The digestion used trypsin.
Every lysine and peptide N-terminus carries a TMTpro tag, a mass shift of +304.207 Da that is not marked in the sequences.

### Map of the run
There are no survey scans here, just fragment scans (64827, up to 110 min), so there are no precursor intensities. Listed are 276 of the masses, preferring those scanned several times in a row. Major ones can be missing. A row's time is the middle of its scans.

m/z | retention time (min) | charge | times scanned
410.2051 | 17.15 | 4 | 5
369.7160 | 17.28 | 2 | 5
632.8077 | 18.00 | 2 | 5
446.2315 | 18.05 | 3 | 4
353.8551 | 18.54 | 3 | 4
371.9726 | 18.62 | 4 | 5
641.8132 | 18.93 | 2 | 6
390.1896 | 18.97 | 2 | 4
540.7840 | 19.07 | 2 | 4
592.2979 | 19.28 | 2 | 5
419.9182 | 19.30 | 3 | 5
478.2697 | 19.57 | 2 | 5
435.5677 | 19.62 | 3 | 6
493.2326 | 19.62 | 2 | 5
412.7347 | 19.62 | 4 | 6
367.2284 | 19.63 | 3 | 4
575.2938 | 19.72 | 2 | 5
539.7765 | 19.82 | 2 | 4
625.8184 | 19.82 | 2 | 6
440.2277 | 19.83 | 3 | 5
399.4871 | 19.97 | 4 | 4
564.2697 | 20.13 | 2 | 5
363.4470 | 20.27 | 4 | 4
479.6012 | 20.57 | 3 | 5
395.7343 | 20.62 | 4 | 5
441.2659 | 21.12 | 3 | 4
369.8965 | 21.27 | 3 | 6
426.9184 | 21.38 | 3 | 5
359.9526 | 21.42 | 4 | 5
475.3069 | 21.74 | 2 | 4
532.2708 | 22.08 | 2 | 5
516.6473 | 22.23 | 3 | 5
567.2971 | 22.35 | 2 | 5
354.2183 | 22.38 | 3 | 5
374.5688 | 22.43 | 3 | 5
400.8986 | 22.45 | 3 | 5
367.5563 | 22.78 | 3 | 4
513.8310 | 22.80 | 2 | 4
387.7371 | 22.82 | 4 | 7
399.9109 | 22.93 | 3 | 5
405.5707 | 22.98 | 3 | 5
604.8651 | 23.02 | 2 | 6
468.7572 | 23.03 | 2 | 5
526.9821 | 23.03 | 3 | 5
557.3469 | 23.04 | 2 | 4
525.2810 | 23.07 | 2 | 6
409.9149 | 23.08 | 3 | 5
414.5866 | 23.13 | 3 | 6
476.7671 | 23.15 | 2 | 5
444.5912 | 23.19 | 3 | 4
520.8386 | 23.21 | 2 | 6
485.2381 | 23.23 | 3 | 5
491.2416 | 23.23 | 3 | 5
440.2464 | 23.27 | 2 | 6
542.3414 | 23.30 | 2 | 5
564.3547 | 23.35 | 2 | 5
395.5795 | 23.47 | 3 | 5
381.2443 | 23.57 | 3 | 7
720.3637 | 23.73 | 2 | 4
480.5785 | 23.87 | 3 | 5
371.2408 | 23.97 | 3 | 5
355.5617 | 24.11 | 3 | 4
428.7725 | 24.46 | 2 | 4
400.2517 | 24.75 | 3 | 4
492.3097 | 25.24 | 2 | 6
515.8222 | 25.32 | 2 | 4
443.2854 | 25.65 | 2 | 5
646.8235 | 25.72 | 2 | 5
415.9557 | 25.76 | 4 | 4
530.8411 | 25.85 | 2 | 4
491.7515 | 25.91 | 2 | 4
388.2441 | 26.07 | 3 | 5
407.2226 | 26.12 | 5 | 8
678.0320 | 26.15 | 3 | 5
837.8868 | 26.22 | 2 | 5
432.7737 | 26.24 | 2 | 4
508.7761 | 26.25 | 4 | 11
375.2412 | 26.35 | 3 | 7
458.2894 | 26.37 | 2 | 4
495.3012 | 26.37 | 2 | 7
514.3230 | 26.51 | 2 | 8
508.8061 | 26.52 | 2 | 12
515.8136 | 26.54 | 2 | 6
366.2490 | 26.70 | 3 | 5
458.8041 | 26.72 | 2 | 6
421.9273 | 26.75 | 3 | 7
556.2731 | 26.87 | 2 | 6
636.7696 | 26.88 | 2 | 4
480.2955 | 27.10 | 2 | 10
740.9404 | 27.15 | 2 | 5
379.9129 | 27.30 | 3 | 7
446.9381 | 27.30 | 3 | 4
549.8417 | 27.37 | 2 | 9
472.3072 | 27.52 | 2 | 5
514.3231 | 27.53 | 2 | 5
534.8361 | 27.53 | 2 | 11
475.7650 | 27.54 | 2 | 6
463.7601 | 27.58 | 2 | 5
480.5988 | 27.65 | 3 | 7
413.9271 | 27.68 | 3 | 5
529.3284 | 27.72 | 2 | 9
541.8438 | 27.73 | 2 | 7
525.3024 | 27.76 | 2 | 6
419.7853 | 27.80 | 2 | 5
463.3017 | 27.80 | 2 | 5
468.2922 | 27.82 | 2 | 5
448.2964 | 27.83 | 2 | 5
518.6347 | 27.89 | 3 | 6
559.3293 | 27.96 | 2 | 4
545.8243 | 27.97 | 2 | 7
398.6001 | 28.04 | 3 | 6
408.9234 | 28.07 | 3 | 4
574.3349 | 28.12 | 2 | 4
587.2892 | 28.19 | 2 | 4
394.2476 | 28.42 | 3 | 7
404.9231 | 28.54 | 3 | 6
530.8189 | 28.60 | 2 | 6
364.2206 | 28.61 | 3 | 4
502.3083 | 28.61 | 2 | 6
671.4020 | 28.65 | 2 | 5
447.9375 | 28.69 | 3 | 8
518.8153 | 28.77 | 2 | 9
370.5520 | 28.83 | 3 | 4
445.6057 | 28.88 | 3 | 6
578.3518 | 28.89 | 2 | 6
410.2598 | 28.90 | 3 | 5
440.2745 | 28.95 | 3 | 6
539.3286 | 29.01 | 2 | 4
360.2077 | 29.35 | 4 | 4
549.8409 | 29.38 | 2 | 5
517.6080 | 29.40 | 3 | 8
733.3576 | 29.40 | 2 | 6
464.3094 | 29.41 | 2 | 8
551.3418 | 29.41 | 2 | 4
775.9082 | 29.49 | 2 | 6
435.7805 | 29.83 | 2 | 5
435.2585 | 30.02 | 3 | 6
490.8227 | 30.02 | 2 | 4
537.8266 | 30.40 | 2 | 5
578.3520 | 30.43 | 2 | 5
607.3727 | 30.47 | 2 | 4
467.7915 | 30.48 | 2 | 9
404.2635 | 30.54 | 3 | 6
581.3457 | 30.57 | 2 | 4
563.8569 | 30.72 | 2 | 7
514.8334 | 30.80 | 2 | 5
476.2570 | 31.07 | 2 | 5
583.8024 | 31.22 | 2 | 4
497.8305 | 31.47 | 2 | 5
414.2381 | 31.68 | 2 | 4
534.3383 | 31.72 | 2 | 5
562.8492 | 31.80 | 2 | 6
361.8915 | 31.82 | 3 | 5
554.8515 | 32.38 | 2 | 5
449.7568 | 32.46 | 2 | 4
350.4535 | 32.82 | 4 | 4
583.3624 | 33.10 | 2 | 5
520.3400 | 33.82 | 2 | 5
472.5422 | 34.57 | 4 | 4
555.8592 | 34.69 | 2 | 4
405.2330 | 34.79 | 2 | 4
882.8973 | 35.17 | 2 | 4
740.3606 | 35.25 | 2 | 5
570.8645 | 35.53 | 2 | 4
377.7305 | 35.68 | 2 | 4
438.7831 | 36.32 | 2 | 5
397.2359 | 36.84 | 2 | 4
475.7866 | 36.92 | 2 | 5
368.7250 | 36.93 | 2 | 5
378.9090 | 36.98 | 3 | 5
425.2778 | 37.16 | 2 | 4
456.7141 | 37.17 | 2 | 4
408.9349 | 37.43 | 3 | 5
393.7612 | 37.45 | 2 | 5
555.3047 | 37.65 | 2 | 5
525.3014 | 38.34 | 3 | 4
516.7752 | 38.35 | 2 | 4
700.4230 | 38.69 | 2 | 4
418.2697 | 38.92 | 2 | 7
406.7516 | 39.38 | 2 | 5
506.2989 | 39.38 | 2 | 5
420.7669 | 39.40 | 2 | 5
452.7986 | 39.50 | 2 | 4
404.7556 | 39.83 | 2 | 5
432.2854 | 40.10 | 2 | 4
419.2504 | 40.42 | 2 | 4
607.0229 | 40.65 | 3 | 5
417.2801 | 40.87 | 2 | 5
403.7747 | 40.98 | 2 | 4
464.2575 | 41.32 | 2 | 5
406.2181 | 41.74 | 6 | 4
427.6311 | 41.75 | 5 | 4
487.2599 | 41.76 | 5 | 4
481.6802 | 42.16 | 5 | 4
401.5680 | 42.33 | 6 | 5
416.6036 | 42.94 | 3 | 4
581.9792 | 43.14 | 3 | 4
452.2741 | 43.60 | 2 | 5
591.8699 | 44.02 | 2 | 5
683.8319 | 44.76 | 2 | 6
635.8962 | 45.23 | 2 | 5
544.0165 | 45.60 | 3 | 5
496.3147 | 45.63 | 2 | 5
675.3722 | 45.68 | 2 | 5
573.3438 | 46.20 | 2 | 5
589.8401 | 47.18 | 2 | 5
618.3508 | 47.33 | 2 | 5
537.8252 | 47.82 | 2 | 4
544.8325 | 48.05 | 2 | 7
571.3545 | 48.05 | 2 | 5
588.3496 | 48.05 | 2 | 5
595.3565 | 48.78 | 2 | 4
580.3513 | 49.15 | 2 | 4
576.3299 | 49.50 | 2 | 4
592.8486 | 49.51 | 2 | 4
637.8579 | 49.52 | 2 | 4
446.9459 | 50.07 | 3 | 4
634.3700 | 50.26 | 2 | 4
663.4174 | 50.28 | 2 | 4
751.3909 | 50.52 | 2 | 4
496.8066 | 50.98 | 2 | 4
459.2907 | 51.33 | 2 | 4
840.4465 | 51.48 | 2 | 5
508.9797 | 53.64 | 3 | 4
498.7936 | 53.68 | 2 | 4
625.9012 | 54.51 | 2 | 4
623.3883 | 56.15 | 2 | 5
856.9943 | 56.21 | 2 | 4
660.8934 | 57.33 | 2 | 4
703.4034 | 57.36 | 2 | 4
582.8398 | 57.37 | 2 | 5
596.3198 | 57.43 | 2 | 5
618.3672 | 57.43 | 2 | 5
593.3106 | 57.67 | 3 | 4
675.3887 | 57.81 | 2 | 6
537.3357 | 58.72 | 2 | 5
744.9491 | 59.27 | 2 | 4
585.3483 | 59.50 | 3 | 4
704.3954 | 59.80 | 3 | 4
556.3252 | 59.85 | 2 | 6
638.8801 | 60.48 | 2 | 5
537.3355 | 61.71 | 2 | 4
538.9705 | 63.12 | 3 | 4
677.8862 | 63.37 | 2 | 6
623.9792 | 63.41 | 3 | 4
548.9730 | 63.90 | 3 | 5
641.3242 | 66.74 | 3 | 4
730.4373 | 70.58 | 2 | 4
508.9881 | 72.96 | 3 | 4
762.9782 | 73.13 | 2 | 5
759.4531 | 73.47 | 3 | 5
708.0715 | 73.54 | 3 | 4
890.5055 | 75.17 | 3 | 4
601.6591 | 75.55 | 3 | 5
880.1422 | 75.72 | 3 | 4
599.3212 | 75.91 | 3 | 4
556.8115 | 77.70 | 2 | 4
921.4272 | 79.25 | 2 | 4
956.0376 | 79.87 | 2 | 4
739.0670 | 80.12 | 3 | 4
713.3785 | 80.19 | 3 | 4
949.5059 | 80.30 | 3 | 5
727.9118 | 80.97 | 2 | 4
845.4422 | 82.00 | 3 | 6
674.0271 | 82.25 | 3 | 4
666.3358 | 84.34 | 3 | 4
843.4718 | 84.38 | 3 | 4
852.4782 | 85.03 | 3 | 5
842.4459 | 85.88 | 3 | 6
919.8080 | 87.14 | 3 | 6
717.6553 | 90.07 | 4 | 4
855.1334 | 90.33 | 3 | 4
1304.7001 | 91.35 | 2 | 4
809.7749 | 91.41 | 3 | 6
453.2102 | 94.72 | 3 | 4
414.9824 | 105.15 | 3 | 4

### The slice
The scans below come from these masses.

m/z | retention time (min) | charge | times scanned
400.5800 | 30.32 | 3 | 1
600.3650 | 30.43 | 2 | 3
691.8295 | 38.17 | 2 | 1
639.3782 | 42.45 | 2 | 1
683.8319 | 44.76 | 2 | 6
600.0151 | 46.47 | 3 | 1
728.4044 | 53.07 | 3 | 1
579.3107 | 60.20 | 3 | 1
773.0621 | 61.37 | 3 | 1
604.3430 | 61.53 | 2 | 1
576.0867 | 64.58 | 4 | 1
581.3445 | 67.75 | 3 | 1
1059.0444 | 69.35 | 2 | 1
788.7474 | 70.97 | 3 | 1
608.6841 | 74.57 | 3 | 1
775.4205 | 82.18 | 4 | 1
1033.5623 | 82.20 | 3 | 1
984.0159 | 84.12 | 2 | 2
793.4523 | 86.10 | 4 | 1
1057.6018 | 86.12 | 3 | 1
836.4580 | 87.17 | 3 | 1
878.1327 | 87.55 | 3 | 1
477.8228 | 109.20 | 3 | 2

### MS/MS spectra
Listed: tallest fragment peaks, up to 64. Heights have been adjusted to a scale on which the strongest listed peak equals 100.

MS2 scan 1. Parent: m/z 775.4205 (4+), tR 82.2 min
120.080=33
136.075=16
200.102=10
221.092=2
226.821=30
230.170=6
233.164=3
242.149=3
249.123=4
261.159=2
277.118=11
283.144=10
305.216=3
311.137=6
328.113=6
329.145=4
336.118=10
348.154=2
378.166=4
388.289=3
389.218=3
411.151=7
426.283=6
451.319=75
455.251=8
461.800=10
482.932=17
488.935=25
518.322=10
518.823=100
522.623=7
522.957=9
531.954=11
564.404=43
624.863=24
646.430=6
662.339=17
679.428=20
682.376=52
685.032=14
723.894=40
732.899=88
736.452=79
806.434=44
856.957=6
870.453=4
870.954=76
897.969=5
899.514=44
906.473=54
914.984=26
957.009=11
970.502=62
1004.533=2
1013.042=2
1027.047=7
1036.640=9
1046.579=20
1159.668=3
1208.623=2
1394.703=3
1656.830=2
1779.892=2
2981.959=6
Candidate: NKANPDDTFEAQLFYGDLK
Certainty: 0.99
Interpreted peaks: 518.823 is b4^2, 732.899 is b8^2, 736.452 is y4, 870.954 is b10^2, 451.319 is y1, 970.502 is b12^2, 906.473 is b11^2, 682.376 is b7^2, 806.434 is b9^2, 899.514 is y5, 564.404 is y2, 723.894 is b8-H2O^2, 120.080 is immonium F, 624.863 is b6^2, 1046.579 is y6, 679.428 is y3, 136.075 is immonium Y, 277.118 is int FE, 283.144 is int FY-CO, 200.102 is int AQ, 336.118 is int YGD, 461.800 is b3^2, 1036.640 is b4, 1027.047 is b13^2, 328.113 is int PDD, 311.137 is int FY, 426.283 is b2^2, 329.145 is int EAQ, 378.166 is int TFE, 249.123 is int TF, 305.216 is intact tag, 1159.668 is y7, 233.164 is int LF-CO, 242.149 is int QL, 389.218 is int QLF, 221.092 is int YG, 348.154 is int FEA, 261.159 is int LF

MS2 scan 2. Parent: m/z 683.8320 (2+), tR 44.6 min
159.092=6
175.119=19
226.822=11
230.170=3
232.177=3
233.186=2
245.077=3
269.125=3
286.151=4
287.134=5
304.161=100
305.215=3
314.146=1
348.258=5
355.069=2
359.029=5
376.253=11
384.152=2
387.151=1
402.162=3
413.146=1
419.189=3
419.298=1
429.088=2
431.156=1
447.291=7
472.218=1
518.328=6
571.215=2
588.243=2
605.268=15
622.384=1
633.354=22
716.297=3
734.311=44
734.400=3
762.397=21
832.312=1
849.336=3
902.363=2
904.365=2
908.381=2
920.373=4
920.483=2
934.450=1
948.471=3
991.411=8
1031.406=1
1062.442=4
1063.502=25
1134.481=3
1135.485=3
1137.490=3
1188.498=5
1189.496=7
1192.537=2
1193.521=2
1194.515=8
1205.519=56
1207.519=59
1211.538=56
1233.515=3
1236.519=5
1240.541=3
Candidate: AAADEWDER
Certainty: 0.99
Interpreted peaks: 304.161 is y2, 734.311 is y5, 1063.502 is b7, 633.354 is b4, 762.397 is b5, 175.119 is y1, 605.268 is y4, 376.253 is b1, 991.411 is y8, 447.291 is b2, 518.328 is b3, 159.092 is immonium W, 287.134 is y2-NH3, 348.258 is a1, 920.373 is y7, 286.151 is y2-H2O, 716.297 is y5-H2O, 402.162 is y3-NH3, 948.471 is b6, 849.336 is y6, 305.215 is intact tag, 245.077 is int DE, 734.400 is a5, 419.189 is y3, 920.483 is a6, 1192.537 is b8, 588.243 is y4-NH3, 902.363 is y7-H2O, 832.312 is y6-NH3, 431.156 is int DEW, 387.151 is int AADE, 419.298 is a2, 413.146 is int DEW-H2O

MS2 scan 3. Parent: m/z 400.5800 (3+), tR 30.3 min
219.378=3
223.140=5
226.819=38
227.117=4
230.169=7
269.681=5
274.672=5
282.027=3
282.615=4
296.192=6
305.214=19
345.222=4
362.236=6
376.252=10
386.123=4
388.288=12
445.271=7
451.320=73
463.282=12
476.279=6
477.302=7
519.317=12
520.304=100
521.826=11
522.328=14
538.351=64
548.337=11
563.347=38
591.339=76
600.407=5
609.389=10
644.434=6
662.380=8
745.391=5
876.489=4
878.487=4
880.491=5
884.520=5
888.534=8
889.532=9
Candidate: GTGAASK
Certainty: 0.99
Interpreted peaks: 520.304 is b3, 591.339 is b4, 451.320 is y1, 538.351 is y2, 563.347 is a4, 305.214 is intact tag, 463.282 is b2, 609.389 is y3, 662.380 is b5, 445.271 is b2-H2O, 296.192 is y3-H2O^2, 362.236 is b1, 269.681 is y2^2

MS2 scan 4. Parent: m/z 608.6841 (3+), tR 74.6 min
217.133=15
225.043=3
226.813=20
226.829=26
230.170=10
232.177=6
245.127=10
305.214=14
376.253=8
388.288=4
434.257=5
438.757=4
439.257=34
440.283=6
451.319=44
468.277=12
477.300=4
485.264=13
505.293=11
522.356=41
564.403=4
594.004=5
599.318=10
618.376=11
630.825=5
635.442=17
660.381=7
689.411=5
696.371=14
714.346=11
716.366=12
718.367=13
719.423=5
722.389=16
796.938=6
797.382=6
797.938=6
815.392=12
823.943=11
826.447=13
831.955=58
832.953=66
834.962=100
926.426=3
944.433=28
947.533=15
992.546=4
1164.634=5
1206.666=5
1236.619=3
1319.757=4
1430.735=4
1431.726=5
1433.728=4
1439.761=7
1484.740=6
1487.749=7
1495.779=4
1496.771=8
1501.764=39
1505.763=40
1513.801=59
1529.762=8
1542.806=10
Candidate: no peptide assigned

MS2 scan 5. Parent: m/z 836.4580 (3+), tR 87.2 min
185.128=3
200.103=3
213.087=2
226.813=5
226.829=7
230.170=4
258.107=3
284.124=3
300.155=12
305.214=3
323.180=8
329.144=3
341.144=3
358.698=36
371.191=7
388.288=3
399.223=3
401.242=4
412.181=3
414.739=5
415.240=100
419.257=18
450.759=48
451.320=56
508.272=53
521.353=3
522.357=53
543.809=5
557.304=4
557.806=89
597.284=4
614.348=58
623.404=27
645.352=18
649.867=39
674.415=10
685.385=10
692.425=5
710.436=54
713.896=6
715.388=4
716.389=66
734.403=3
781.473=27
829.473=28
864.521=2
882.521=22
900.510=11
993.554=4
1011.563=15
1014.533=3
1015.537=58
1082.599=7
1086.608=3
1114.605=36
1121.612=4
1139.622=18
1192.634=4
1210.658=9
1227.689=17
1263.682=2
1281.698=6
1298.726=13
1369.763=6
Candidate: no confident match

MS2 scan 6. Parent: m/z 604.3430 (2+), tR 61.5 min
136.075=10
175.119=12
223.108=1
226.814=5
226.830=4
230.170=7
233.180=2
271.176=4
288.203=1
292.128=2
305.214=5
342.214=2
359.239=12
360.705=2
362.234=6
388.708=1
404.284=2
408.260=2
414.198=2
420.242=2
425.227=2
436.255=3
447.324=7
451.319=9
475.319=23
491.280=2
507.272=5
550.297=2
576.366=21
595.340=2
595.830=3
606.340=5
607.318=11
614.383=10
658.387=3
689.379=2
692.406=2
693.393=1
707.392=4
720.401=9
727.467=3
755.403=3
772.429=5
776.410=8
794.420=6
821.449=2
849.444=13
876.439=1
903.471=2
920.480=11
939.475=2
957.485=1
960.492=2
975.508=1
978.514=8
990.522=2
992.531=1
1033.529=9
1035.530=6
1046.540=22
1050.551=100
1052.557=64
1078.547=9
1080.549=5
Candidate: MNGLEALR
Certainty: 0.99
Interpreted peaks: 849.444 is b5, 175.119 is y1, 359.239 is y3, 607.318 is b3, 920.480 is b6, 720.401 is b4, 305.214 is intact tag, 772.429 is y7, 271.176 is y2-NH3, 595.830 is parent-NH3^2, 755.403 is y7-NH3, 436.255 is b1, 658.387 is y6, 595.340 is parent-H2O^2, 550.297 is b2, 342.214 is y3-NH3, 408.260 is a1, 414.198 is int NGLE, 821.449 is a5, 692.406 is a4, 288.203 is y2

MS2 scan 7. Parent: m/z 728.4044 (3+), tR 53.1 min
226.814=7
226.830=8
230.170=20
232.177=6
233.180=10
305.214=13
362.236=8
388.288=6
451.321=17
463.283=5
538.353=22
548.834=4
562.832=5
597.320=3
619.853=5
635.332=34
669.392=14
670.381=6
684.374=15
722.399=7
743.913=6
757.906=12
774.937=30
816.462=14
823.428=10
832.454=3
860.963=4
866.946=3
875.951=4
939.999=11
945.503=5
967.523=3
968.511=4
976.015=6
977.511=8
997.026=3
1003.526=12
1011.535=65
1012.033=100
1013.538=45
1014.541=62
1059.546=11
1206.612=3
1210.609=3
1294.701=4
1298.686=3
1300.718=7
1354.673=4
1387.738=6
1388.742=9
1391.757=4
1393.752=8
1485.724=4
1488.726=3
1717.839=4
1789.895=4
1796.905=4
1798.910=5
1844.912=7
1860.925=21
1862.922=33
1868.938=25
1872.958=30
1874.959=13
Candidate: GTGDGKNEFMSK
Certainty: 0.99
Interpreted peaks: 635.332 is b4, 774.937 is y8^2, 538.353 is y2, 451.321 is y1, 684.374 is b8^2, 669.392 is y3, 816.462 is y4, 305.214 is intact tag, 757.906 is b9^2, 1059.546 is y6, 823.428 is b10^2, 362.236 is b1, 722.399 is parent-H2O^3, 562.832 is b6^2, 463.283 is b2, 945.503 is y5, 619.853 is b7^2, 860.963 is y10^2, 866.946 is b11^2, 832.454 is y9^2

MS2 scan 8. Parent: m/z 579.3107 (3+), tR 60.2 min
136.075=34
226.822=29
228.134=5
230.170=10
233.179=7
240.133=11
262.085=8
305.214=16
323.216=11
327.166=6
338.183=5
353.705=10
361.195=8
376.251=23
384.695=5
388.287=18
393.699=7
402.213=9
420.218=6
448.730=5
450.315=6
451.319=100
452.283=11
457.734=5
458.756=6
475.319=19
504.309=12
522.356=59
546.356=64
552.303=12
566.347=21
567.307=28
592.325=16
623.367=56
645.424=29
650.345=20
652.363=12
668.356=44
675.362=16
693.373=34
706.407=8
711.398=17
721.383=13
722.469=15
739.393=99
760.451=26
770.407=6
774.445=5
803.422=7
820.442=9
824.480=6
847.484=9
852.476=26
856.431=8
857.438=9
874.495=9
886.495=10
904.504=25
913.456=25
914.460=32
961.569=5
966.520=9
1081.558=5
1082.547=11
Candidate: FDTALNM[Oxidation]GDK
Certainty: 0.99
Interpreted peaks: 451.319 is y1, 739.393 is b4, 623.367 is y3, 668.356 is b3, 567.307 is b2, 852.476 is b5, 566.347 is y2, 650.345 is b3-H2O, 711.398 is a4, 305.214 is intact tag, 721.383 is b4-H2O, 452.283 is b1, 966.520 is b6, 820.442 is y5-CH4SO, 706.407 is y4-CH4SO, 824.480 is a5, 770.407 is y4

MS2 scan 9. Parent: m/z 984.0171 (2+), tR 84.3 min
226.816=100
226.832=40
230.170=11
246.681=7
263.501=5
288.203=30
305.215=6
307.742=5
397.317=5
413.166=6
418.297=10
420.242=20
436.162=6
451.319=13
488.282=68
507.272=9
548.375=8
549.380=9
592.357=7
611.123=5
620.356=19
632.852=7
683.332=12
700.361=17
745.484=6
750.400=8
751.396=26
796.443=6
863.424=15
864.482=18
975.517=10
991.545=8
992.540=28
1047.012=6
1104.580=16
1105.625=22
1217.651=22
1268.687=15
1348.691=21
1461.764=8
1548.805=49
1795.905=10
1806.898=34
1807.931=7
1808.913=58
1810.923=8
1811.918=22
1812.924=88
Candidate: not identified
Several fragments fit a peptide of similar m/z: DSLMLQLYPDAELR [z=2] - 288.203 is y2, 488.282 is y4, 507.272 is b2, 620.356 is b3, 700.361 is y6, 751.396 is b4, 863.424 is y7, 864.482 is b5, 992.540 is b6, 1105.625 is b7, 1217.651 is y10, 1268.687 is b8, 1348.691 is y11, 1548.805 is y13

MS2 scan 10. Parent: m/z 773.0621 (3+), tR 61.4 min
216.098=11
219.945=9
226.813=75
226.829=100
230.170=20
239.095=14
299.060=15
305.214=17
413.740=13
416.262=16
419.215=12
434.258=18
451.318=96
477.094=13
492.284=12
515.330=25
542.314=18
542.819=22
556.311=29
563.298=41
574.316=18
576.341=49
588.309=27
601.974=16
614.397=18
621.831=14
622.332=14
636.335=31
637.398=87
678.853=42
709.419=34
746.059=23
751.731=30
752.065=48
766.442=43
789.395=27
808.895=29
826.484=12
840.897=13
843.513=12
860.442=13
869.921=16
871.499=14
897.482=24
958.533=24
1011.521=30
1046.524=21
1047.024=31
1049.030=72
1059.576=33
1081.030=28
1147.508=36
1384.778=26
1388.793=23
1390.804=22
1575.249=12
Candidate: RDPVAGM[Oxidation]QMNMEWK
Certainty: 0.90
Runners-up: RDPVAGMQM[Oxidation]NMEWK, 0.10
Localization is not certain.
Interpreted peaks (best match): 451.318 is y1, 637.398 is y2, 576.341 is b2, 752.065 is parent-CH4SO^3 isotope, 766.442 is y3, 751.731 is parent-CH4SO^3, 1011.521 is y5, 588.309 is b8^2, 897.482 is y4, 305.214 is intact tag, 413.740 is b5-NH3^2, 840.897 is b12^2
Apparently also in the isolation window: EEPEAGDDITSQEVVLGAR [z=3] - 416.262 is y4, 515.330 is y5, 563.298 is b2, 614.397 is y6, 789.395 is b4, 871.499 is y8, 958.533 is y9, 1059.576 is y10, 1147.508 is b8

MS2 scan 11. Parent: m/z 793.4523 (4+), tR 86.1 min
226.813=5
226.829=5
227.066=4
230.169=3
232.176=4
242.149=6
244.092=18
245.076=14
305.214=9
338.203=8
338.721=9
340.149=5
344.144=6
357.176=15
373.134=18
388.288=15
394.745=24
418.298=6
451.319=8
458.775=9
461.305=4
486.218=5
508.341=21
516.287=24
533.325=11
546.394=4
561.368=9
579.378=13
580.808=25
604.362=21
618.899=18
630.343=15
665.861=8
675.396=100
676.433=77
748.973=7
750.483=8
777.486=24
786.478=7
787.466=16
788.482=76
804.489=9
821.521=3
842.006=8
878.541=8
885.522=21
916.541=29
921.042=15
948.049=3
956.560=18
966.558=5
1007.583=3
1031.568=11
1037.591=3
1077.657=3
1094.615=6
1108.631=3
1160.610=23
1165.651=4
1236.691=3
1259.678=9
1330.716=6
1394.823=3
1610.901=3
Candidate: LDAALQDEVAASEGFLKQPAGK
Certainty: 0.99
Interpreted peaks: 675.396 is b4, 676.433 is y4, 788.482 is b5, 916.541 is b6, 777.486 is y9^2, 1160.610 is b8, 885.522 is y11^2, 508.341 is y2, 604.362 is b3, 956.560 is y13^2, 618.899 is y6^2, 244.092 is int QD, 373.134 is int QDE, 787.466 is y5-NH3, 357.176 is int LQD, 921.042 is y12^2, 245.076 is int DE, 579.378 is y3, 1031.568 is b7, 533.325 is b2, 305.214 is intact tag, 804.489 is y5, 338.721 is y4^2, 1259.678 is b9, 561.368 is y3-H2O, 842.006 is y10^2, 451.319 is y1, 750.483 is int GFLK, 748.973 is y8^2, 344.144 is int DEV, 1330.716 is b10, 242.149 is int LQ, 418.298 is b1, 486.218 is int LQDE, 546.394 is int LK, 227.066 is int DE-H2O, 821.521 is int FLKQ, 948.049 is y13-NH3^2

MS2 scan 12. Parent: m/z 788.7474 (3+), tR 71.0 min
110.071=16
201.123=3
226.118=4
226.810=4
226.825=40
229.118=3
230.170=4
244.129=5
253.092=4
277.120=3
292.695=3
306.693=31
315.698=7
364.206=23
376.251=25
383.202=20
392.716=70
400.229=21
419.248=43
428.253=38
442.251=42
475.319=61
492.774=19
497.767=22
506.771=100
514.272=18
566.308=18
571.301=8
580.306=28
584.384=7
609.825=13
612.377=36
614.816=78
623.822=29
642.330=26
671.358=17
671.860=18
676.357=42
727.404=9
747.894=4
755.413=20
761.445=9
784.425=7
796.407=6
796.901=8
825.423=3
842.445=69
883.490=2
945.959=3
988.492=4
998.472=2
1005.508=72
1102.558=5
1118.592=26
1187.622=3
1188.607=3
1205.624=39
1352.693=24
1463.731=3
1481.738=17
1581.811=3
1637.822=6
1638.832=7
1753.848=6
Candidate: AVHN[Deamidated]GVEFSLYSIQNPQR
Certainty: 0.99
Interpreted peaks: 506.771 is b7^2, 614.816 is b9-H2O^2, 1005.508 is y8, 392.716 is b5^2, 842.445 is y7, 475.319 is b2, 442.251 is b6^2, 1205.624 is y10, 612.377 is b3, 306.693 is b3^2, 623.822 is b9^2, 580.306 is b8^2, 642.330 is y5, 1118.592 is y9, 376.251 is b1, 1352.693 is y11, 364.206 is b4^2, 497.767 is b7-H2O^2, 400.229 is y3, 755.413 is y6, 383.202 is y3-NH3, 671.860 is b10-H2O^2 isotope, 514.272 is y4, 1481.738 is y12, 671.358 is b10-H2O^2, 110.071 is immonium H, 727.404 is b4, 796.901 is b12-NH3^2, 571.301 is b8-H2O^2, 1638.832 is y14 isotope, 584.384 is a3, 784.425 is b5, 796.407 is b12-H2O^2, 1637.822 is y14, 226.118 is int PQ, 988.492 is y8-NH3, 253.092 is int HN[Deamidated], 1188.607 is y10-NH3, 825.423 is y7-NH3, 1463.731 is y12-H2O, 201.123 is int SL, 1187.622 is y10-H2O, 229.118 is int VE, 277.120 is int EF, 883.490 is b6

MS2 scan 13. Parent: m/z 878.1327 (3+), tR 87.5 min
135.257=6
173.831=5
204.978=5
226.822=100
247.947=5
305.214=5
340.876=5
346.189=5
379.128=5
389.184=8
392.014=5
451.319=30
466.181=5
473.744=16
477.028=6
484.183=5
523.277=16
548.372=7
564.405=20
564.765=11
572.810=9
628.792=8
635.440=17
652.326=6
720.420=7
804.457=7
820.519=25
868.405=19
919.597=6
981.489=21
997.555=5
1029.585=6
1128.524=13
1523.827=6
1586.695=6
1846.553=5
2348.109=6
Candidate: MTDSELM[Oxidation]QLSEQVGQALK
Certainty: 0.99
Interpreted peaks: 451.319 is y1, 820.519 is y5, 981.489 is b6, 564.405 is y2, 868.405 is b5, 635.440 is y3, 1128.524 is b7, 389.184 is int LM[Oxidation]Q, 919.597 is y6, 652.326 is b3, 305.214 is intact tag

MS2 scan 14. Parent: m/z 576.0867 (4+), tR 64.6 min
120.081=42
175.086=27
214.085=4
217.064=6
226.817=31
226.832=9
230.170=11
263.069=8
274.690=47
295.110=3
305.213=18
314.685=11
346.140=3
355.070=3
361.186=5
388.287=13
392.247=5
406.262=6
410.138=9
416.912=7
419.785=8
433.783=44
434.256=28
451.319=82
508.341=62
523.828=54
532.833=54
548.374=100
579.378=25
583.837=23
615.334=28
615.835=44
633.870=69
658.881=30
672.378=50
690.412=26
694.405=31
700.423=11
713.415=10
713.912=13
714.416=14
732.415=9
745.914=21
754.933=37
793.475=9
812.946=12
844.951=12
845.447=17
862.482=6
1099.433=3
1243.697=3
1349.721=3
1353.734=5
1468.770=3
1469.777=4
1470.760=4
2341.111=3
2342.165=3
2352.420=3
Candidate: EKPTW[Oxidation]LEVDAGK
Certainty: 0.75
Interpreted peaks: 451.319 is y1, 633.870 is b5^2, 508.341 is y2, 532.833 is b4^2, 523.828 is b4-H2O^2, 433.783 is b2^2, 754.933 is b7^2, 694.405 is y4, 434.256 is b1, 690.412 is b6^2, 579.378 is y3, 305.213 is intact tag, 793.475 is y5, 406.262 is a1

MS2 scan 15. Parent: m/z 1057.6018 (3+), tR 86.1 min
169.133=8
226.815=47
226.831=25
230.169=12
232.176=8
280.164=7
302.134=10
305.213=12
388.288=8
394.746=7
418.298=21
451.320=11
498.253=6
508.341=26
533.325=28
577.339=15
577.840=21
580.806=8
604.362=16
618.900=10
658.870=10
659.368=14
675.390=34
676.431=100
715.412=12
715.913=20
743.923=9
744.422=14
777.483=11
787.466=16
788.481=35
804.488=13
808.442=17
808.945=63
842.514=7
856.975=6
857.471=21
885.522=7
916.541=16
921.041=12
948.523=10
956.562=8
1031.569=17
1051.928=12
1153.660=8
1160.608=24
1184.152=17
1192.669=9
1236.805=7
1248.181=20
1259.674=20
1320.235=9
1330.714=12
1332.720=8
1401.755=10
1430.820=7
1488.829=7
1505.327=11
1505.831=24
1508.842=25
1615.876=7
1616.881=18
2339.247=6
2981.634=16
The same neutral mass as scan 11, at another charge and at about the same time. Shared peaks include scan 11's y2, y4, y5, y6^2, y9^2, y11^2, y12^2 and y13^2.
Candidate: LDAALQDEVAASEGFLKQPAGK
Certainty: 0.99
Interpreted peaks: 676.431 is y4, 788.481 is b5, 533.325 is b2, 508.341 is y2, 1160.608 is b8, 418.298 is b1, 1259.674 is b9, 1248.181 is b18^2, 1184.152 is b17^2, 1031.569 is b7, 787.466 is y5-NH3, 916.541 is b6, 604.362 is b3, 804.488 is y5, 1051.928 is parent-NH3^3, 1330.714 is b10, 305.213 is intact tag, 921.041 is y12^2, 451.320 is y1, 777.483 is y9^2, 618.900 is y6^2, 1401.755 is b11, 956.562 is y13^2, 885.522 is y11^2

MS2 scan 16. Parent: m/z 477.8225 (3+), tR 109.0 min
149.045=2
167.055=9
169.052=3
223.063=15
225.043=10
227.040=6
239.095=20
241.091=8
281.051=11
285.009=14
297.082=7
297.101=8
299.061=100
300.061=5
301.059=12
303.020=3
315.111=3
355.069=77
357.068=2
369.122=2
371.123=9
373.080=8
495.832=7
Candidate: no reliable match

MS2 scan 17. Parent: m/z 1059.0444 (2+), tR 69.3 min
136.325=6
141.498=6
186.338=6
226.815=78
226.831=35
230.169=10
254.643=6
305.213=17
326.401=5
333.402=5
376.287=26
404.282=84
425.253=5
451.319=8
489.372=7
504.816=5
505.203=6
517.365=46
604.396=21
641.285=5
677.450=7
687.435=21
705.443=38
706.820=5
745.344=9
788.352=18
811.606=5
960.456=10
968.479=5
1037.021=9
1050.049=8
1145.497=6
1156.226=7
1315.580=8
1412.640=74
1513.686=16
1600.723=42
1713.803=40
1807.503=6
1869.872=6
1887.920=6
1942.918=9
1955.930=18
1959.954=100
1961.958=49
Candidate: VISTPGLNNEFYSSER
Certainty: 0.99
Interpreted peaks: 404.282 is b1, 1412.640 is y12, 517.365 is b2, 1600.723 is y14, 1713.803 is y15, 705.443 is b4, 376.287 is a1, 687.435 is b4-H2O, 604.396 is b3, 788.352 is y6, 305.213 is intact tag, 1513.686 is y13, 1315.580 is y11, 677.450 is a4, 489.372 is a2, 505.203 is int NNEF, 706.820 is y12^2, 641.285 is y5

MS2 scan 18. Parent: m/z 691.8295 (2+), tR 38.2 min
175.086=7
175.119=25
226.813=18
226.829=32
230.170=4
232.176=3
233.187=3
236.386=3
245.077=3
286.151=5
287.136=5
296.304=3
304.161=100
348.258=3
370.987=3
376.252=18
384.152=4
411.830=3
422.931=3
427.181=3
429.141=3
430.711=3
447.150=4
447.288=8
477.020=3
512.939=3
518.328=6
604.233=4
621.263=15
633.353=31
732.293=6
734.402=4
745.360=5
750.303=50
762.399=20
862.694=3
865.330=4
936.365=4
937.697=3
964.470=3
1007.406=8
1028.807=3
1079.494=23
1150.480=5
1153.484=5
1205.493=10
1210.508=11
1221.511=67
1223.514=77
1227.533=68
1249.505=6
Relative to scan 2, the neutral mass is about 16.00 Da heavier. Recurring here: scan 2's b1, b2, b3, b4, b5, y1 and y2. Shifted by that mass: that scan's b6 to 964.470, b7 to 1079.494, y4 to 621.263, y5 to 750.303, y6 to 865.330.
Candidate: AAADEW[Oxidation]DER
Certainty: 0.90
Interpreted peaks: 304.161 is y2, 750.303 is y5, 633.353 is b4, 175.119 is y1, 1079.494 is b7, 762.399 is b5, 376.252 is b1, 621.263 is y4, 1007.406 is y8, 447.288 is b2, 518.328 is b3, 732.293 is y5-H2O, 287.136 is y2-NH3, 286.151 is y2-H2O, 447.150 is int DEW[Oxidation], 936.365 is y7, 865.330 is y6, 734.402 is a5, 604.233 is y4-NH3, 964.470 is b6, 429.141 is int DEW[Oxidation]-H2O, 348.258 is a1, 245.077 is int DE

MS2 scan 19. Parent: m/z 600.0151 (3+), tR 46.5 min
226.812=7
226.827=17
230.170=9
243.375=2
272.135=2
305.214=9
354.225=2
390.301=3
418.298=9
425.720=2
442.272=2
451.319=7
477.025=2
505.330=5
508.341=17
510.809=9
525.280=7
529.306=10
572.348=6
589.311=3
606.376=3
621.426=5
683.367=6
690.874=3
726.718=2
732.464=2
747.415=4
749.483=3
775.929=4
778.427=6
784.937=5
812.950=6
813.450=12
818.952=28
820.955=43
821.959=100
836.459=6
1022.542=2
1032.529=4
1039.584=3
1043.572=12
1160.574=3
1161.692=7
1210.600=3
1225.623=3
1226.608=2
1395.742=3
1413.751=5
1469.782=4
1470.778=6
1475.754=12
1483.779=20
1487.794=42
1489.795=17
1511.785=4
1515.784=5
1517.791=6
Candidate: LSTGDRDQIGK
Certainty: 0.99
Interpreted peaks: 508.341 is y2, 418.298 is b1, 510.809 is y6^2, 305.214 is intact tag, 451.319 is y1, 525.280 is b7^2, 778.427 is b5, 505.330 is b2, 621.426 is y3, 1032.529 is b7-NH3, 606.376 is b3, 690.874 is y10^2, 390.301 is a1, 749.483 is y4, 589.311 is b8^2, 732.464 is y4-NH3

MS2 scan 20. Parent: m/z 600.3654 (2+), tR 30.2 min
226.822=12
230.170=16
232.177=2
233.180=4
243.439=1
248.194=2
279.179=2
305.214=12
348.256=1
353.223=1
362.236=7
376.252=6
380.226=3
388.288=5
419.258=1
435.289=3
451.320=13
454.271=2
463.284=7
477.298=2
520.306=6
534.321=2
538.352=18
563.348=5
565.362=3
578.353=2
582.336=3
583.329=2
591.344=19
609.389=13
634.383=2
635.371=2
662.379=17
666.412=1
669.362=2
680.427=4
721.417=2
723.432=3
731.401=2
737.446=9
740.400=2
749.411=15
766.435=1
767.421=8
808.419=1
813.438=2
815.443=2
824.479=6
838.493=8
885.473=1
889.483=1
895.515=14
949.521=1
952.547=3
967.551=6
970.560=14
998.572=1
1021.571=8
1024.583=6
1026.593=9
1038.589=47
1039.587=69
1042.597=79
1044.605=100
Same neutral mass as scan 3, at another charge and at about the same time. The peaks in common include that scan's b1, b2, b3, b4, b5, y1, y2 and y3.
Candidate: GTGAASK
Certainty: 0.99
Interpreted peaks: 591.344 is b4, 538.352 is y2, 662.379 is b5, 749.411 is b6, 609.389 is y3, 451.320 is y1, 305.214 is intact tag, 737.446 is y5, 838.493 is y6, 463.284 is b2, 362.236 is b1, 520.306 is b3, 563.348 is a4, 680.427 is y4, 435.289 is a2, 721.417 is a6, 634.383 is a5, 731.401 is b6-H2O

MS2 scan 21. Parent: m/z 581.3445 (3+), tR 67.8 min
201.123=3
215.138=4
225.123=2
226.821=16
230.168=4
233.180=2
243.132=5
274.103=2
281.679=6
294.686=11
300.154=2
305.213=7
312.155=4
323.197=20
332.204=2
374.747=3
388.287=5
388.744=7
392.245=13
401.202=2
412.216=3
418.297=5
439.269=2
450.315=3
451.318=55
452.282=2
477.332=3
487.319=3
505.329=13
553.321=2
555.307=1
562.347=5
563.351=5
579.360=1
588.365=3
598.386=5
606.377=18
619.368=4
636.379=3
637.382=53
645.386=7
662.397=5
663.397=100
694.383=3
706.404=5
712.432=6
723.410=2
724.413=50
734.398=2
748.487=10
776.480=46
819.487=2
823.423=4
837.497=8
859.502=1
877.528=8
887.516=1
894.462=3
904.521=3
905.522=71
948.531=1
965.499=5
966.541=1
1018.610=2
Candidate: SITGLELSGEK
Certainty: 0.90
Runners-up: SITGLEISGEK, 0.05
I/L variants: identical fragment masses.
Interpreted peaks (best match): 663.397 is b4, 905.522 is b6, 451.318 is y1, 637.382 is y3, 724.413 is y4, 776.480 is b5, 606.377 is b3, 505.329 is b2, 392.245 is b1, 748.487 is a5, 837.497 is y5, 877.528 is a6, 645.386 is b4-H2O, 305.213 is intact tag, 281.679 is y2-H2O^2, 706.404 is y4-H2O, 562.347 is y2-H2O, 243.132 is int LE, 215.138 is int IT, 619.368 is y3-H2O, 477.332 is a2, 201.123 is int LS, 487.319 is b2-H2O, 588.365 is b3-H2O, 225.123 is int LE-H2O, 300.154 is int GLE, 274.103 is int SGE, 1018.610 is b7, 819.487 is y5-H2O, 401.202 is int TGLE, 948.531 is y6-H2O, 887.516 is b6-H2O, 966.541 is y6

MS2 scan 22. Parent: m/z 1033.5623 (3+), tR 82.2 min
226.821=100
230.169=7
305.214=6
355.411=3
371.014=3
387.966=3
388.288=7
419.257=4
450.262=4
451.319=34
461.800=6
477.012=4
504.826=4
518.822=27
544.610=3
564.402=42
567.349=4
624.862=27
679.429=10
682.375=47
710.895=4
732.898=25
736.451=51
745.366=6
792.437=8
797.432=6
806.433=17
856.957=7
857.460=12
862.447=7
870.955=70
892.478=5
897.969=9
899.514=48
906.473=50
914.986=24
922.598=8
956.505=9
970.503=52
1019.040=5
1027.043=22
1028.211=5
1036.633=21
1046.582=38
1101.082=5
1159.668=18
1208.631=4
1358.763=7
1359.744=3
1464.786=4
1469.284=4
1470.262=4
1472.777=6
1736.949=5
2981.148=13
Same neutral mass as scan 1, in a different charge state and at about the same time. Recurring here: that scan's b13^2, y1, y2, y3, y4, y5, y6 and y7.
Candidate: NKANPDDTFEAQLFYGDLK
Certainty: 0.99
Interpreted peaks: 870.955 is b10^2, 970.503 is b12^2, 736.451 is y4, 906.473 is b11^2, 899.514 is y5, 682.375 is b7^2, 564.402 is y2, 1046.582 is y6, 451.319 is y1, 518.822 is b4^2, 624.862 is b6^2, 732.898 is b8^2, 1027.043 is b13^2, 1036.633 is b4, 1159.668 is y7, 806.433 is b9^2, 679.429 is y3, 922.598 is b3, 1358.763 is y9, 862.447 is b10-NH3^2, 305.214 is intact tag, 461.800 is b3^2, 797.432 is b9-H2O^2, 419.257 is b1, 450.262 is y5^2, 1464.786 is b8, 567.349 is b5^2

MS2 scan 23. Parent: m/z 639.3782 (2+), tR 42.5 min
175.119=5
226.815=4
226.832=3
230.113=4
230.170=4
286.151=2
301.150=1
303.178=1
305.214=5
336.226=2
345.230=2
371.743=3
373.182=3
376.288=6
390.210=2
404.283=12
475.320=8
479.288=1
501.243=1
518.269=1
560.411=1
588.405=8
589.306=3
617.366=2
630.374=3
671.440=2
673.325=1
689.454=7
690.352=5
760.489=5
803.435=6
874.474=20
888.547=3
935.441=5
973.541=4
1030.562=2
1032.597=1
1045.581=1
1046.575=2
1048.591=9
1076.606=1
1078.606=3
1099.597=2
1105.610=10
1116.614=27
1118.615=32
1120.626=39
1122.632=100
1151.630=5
Candidate: VAITAQSGAR
Certainty: 0.99
Interpreted peaks: 874.474 is y9, 404.283 is b1, 588.405 is b3, 475.320 is b2, 689.454 is b4, 376.288 is a1, 803.435 is y8, 690.352 is y7, 175.119 is y1, 305.214 is intact tag, 760.489 is b5, 630.374 is parent-H2O^2, 373.182 is y4-NH3, 888.547 is b6, 589.306 is y6, 286.151 is y3-NH3, 671.440 is b4-H2O, 390.210 is y4, 501.243 is y5-NH3, 560.411 is a3, 673.325 is y7-NH3, 1032.597 is b8, 518.269 is y5, 303.178 is y3, 301.150 is int TAQ

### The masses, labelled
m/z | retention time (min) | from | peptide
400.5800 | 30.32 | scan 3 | GTGAASK
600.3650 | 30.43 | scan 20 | GTGAASK
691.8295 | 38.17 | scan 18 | AAADEW[Oxidation]DER
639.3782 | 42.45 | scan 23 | VAITAQSGAR
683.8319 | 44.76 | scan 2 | AAADEWDER
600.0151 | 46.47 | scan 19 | LSTGDRDQIGK
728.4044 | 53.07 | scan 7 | GTGDGKNEFMSK
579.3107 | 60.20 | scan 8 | FDTALNM[Oxidation]GDK
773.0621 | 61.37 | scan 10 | RDPVAGM[Oxidation]QMNMEWK (site uncertain)
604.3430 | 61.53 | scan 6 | MNGLEALR
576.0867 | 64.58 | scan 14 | EKPTW[Oxidation]LEVDAGK (uncertain)
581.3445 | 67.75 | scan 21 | SITGLELSGEK
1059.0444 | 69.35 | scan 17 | VISTPGLNNEFYSSER
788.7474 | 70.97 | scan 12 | AVHN[Deamidated]GVEFSLYSIQNPQR
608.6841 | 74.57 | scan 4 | unlabelled
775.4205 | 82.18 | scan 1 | NKANPDDTFEAQLFYGDLK
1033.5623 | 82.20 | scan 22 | NKANPDDTFEAQLFYGDLK
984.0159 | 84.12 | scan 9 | unlabelled
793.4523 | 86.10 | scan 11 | LDAALQDEVAASEGFLKQPAGK
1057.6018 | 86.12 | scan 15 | LDAALQDEVAASEGFLKQPAGK
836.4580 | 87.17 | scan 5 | unlabelled
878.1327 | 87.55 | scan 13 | MTDSELM[Oxidation]QLSEQVGQALK
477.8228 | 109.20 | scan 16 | unlabelled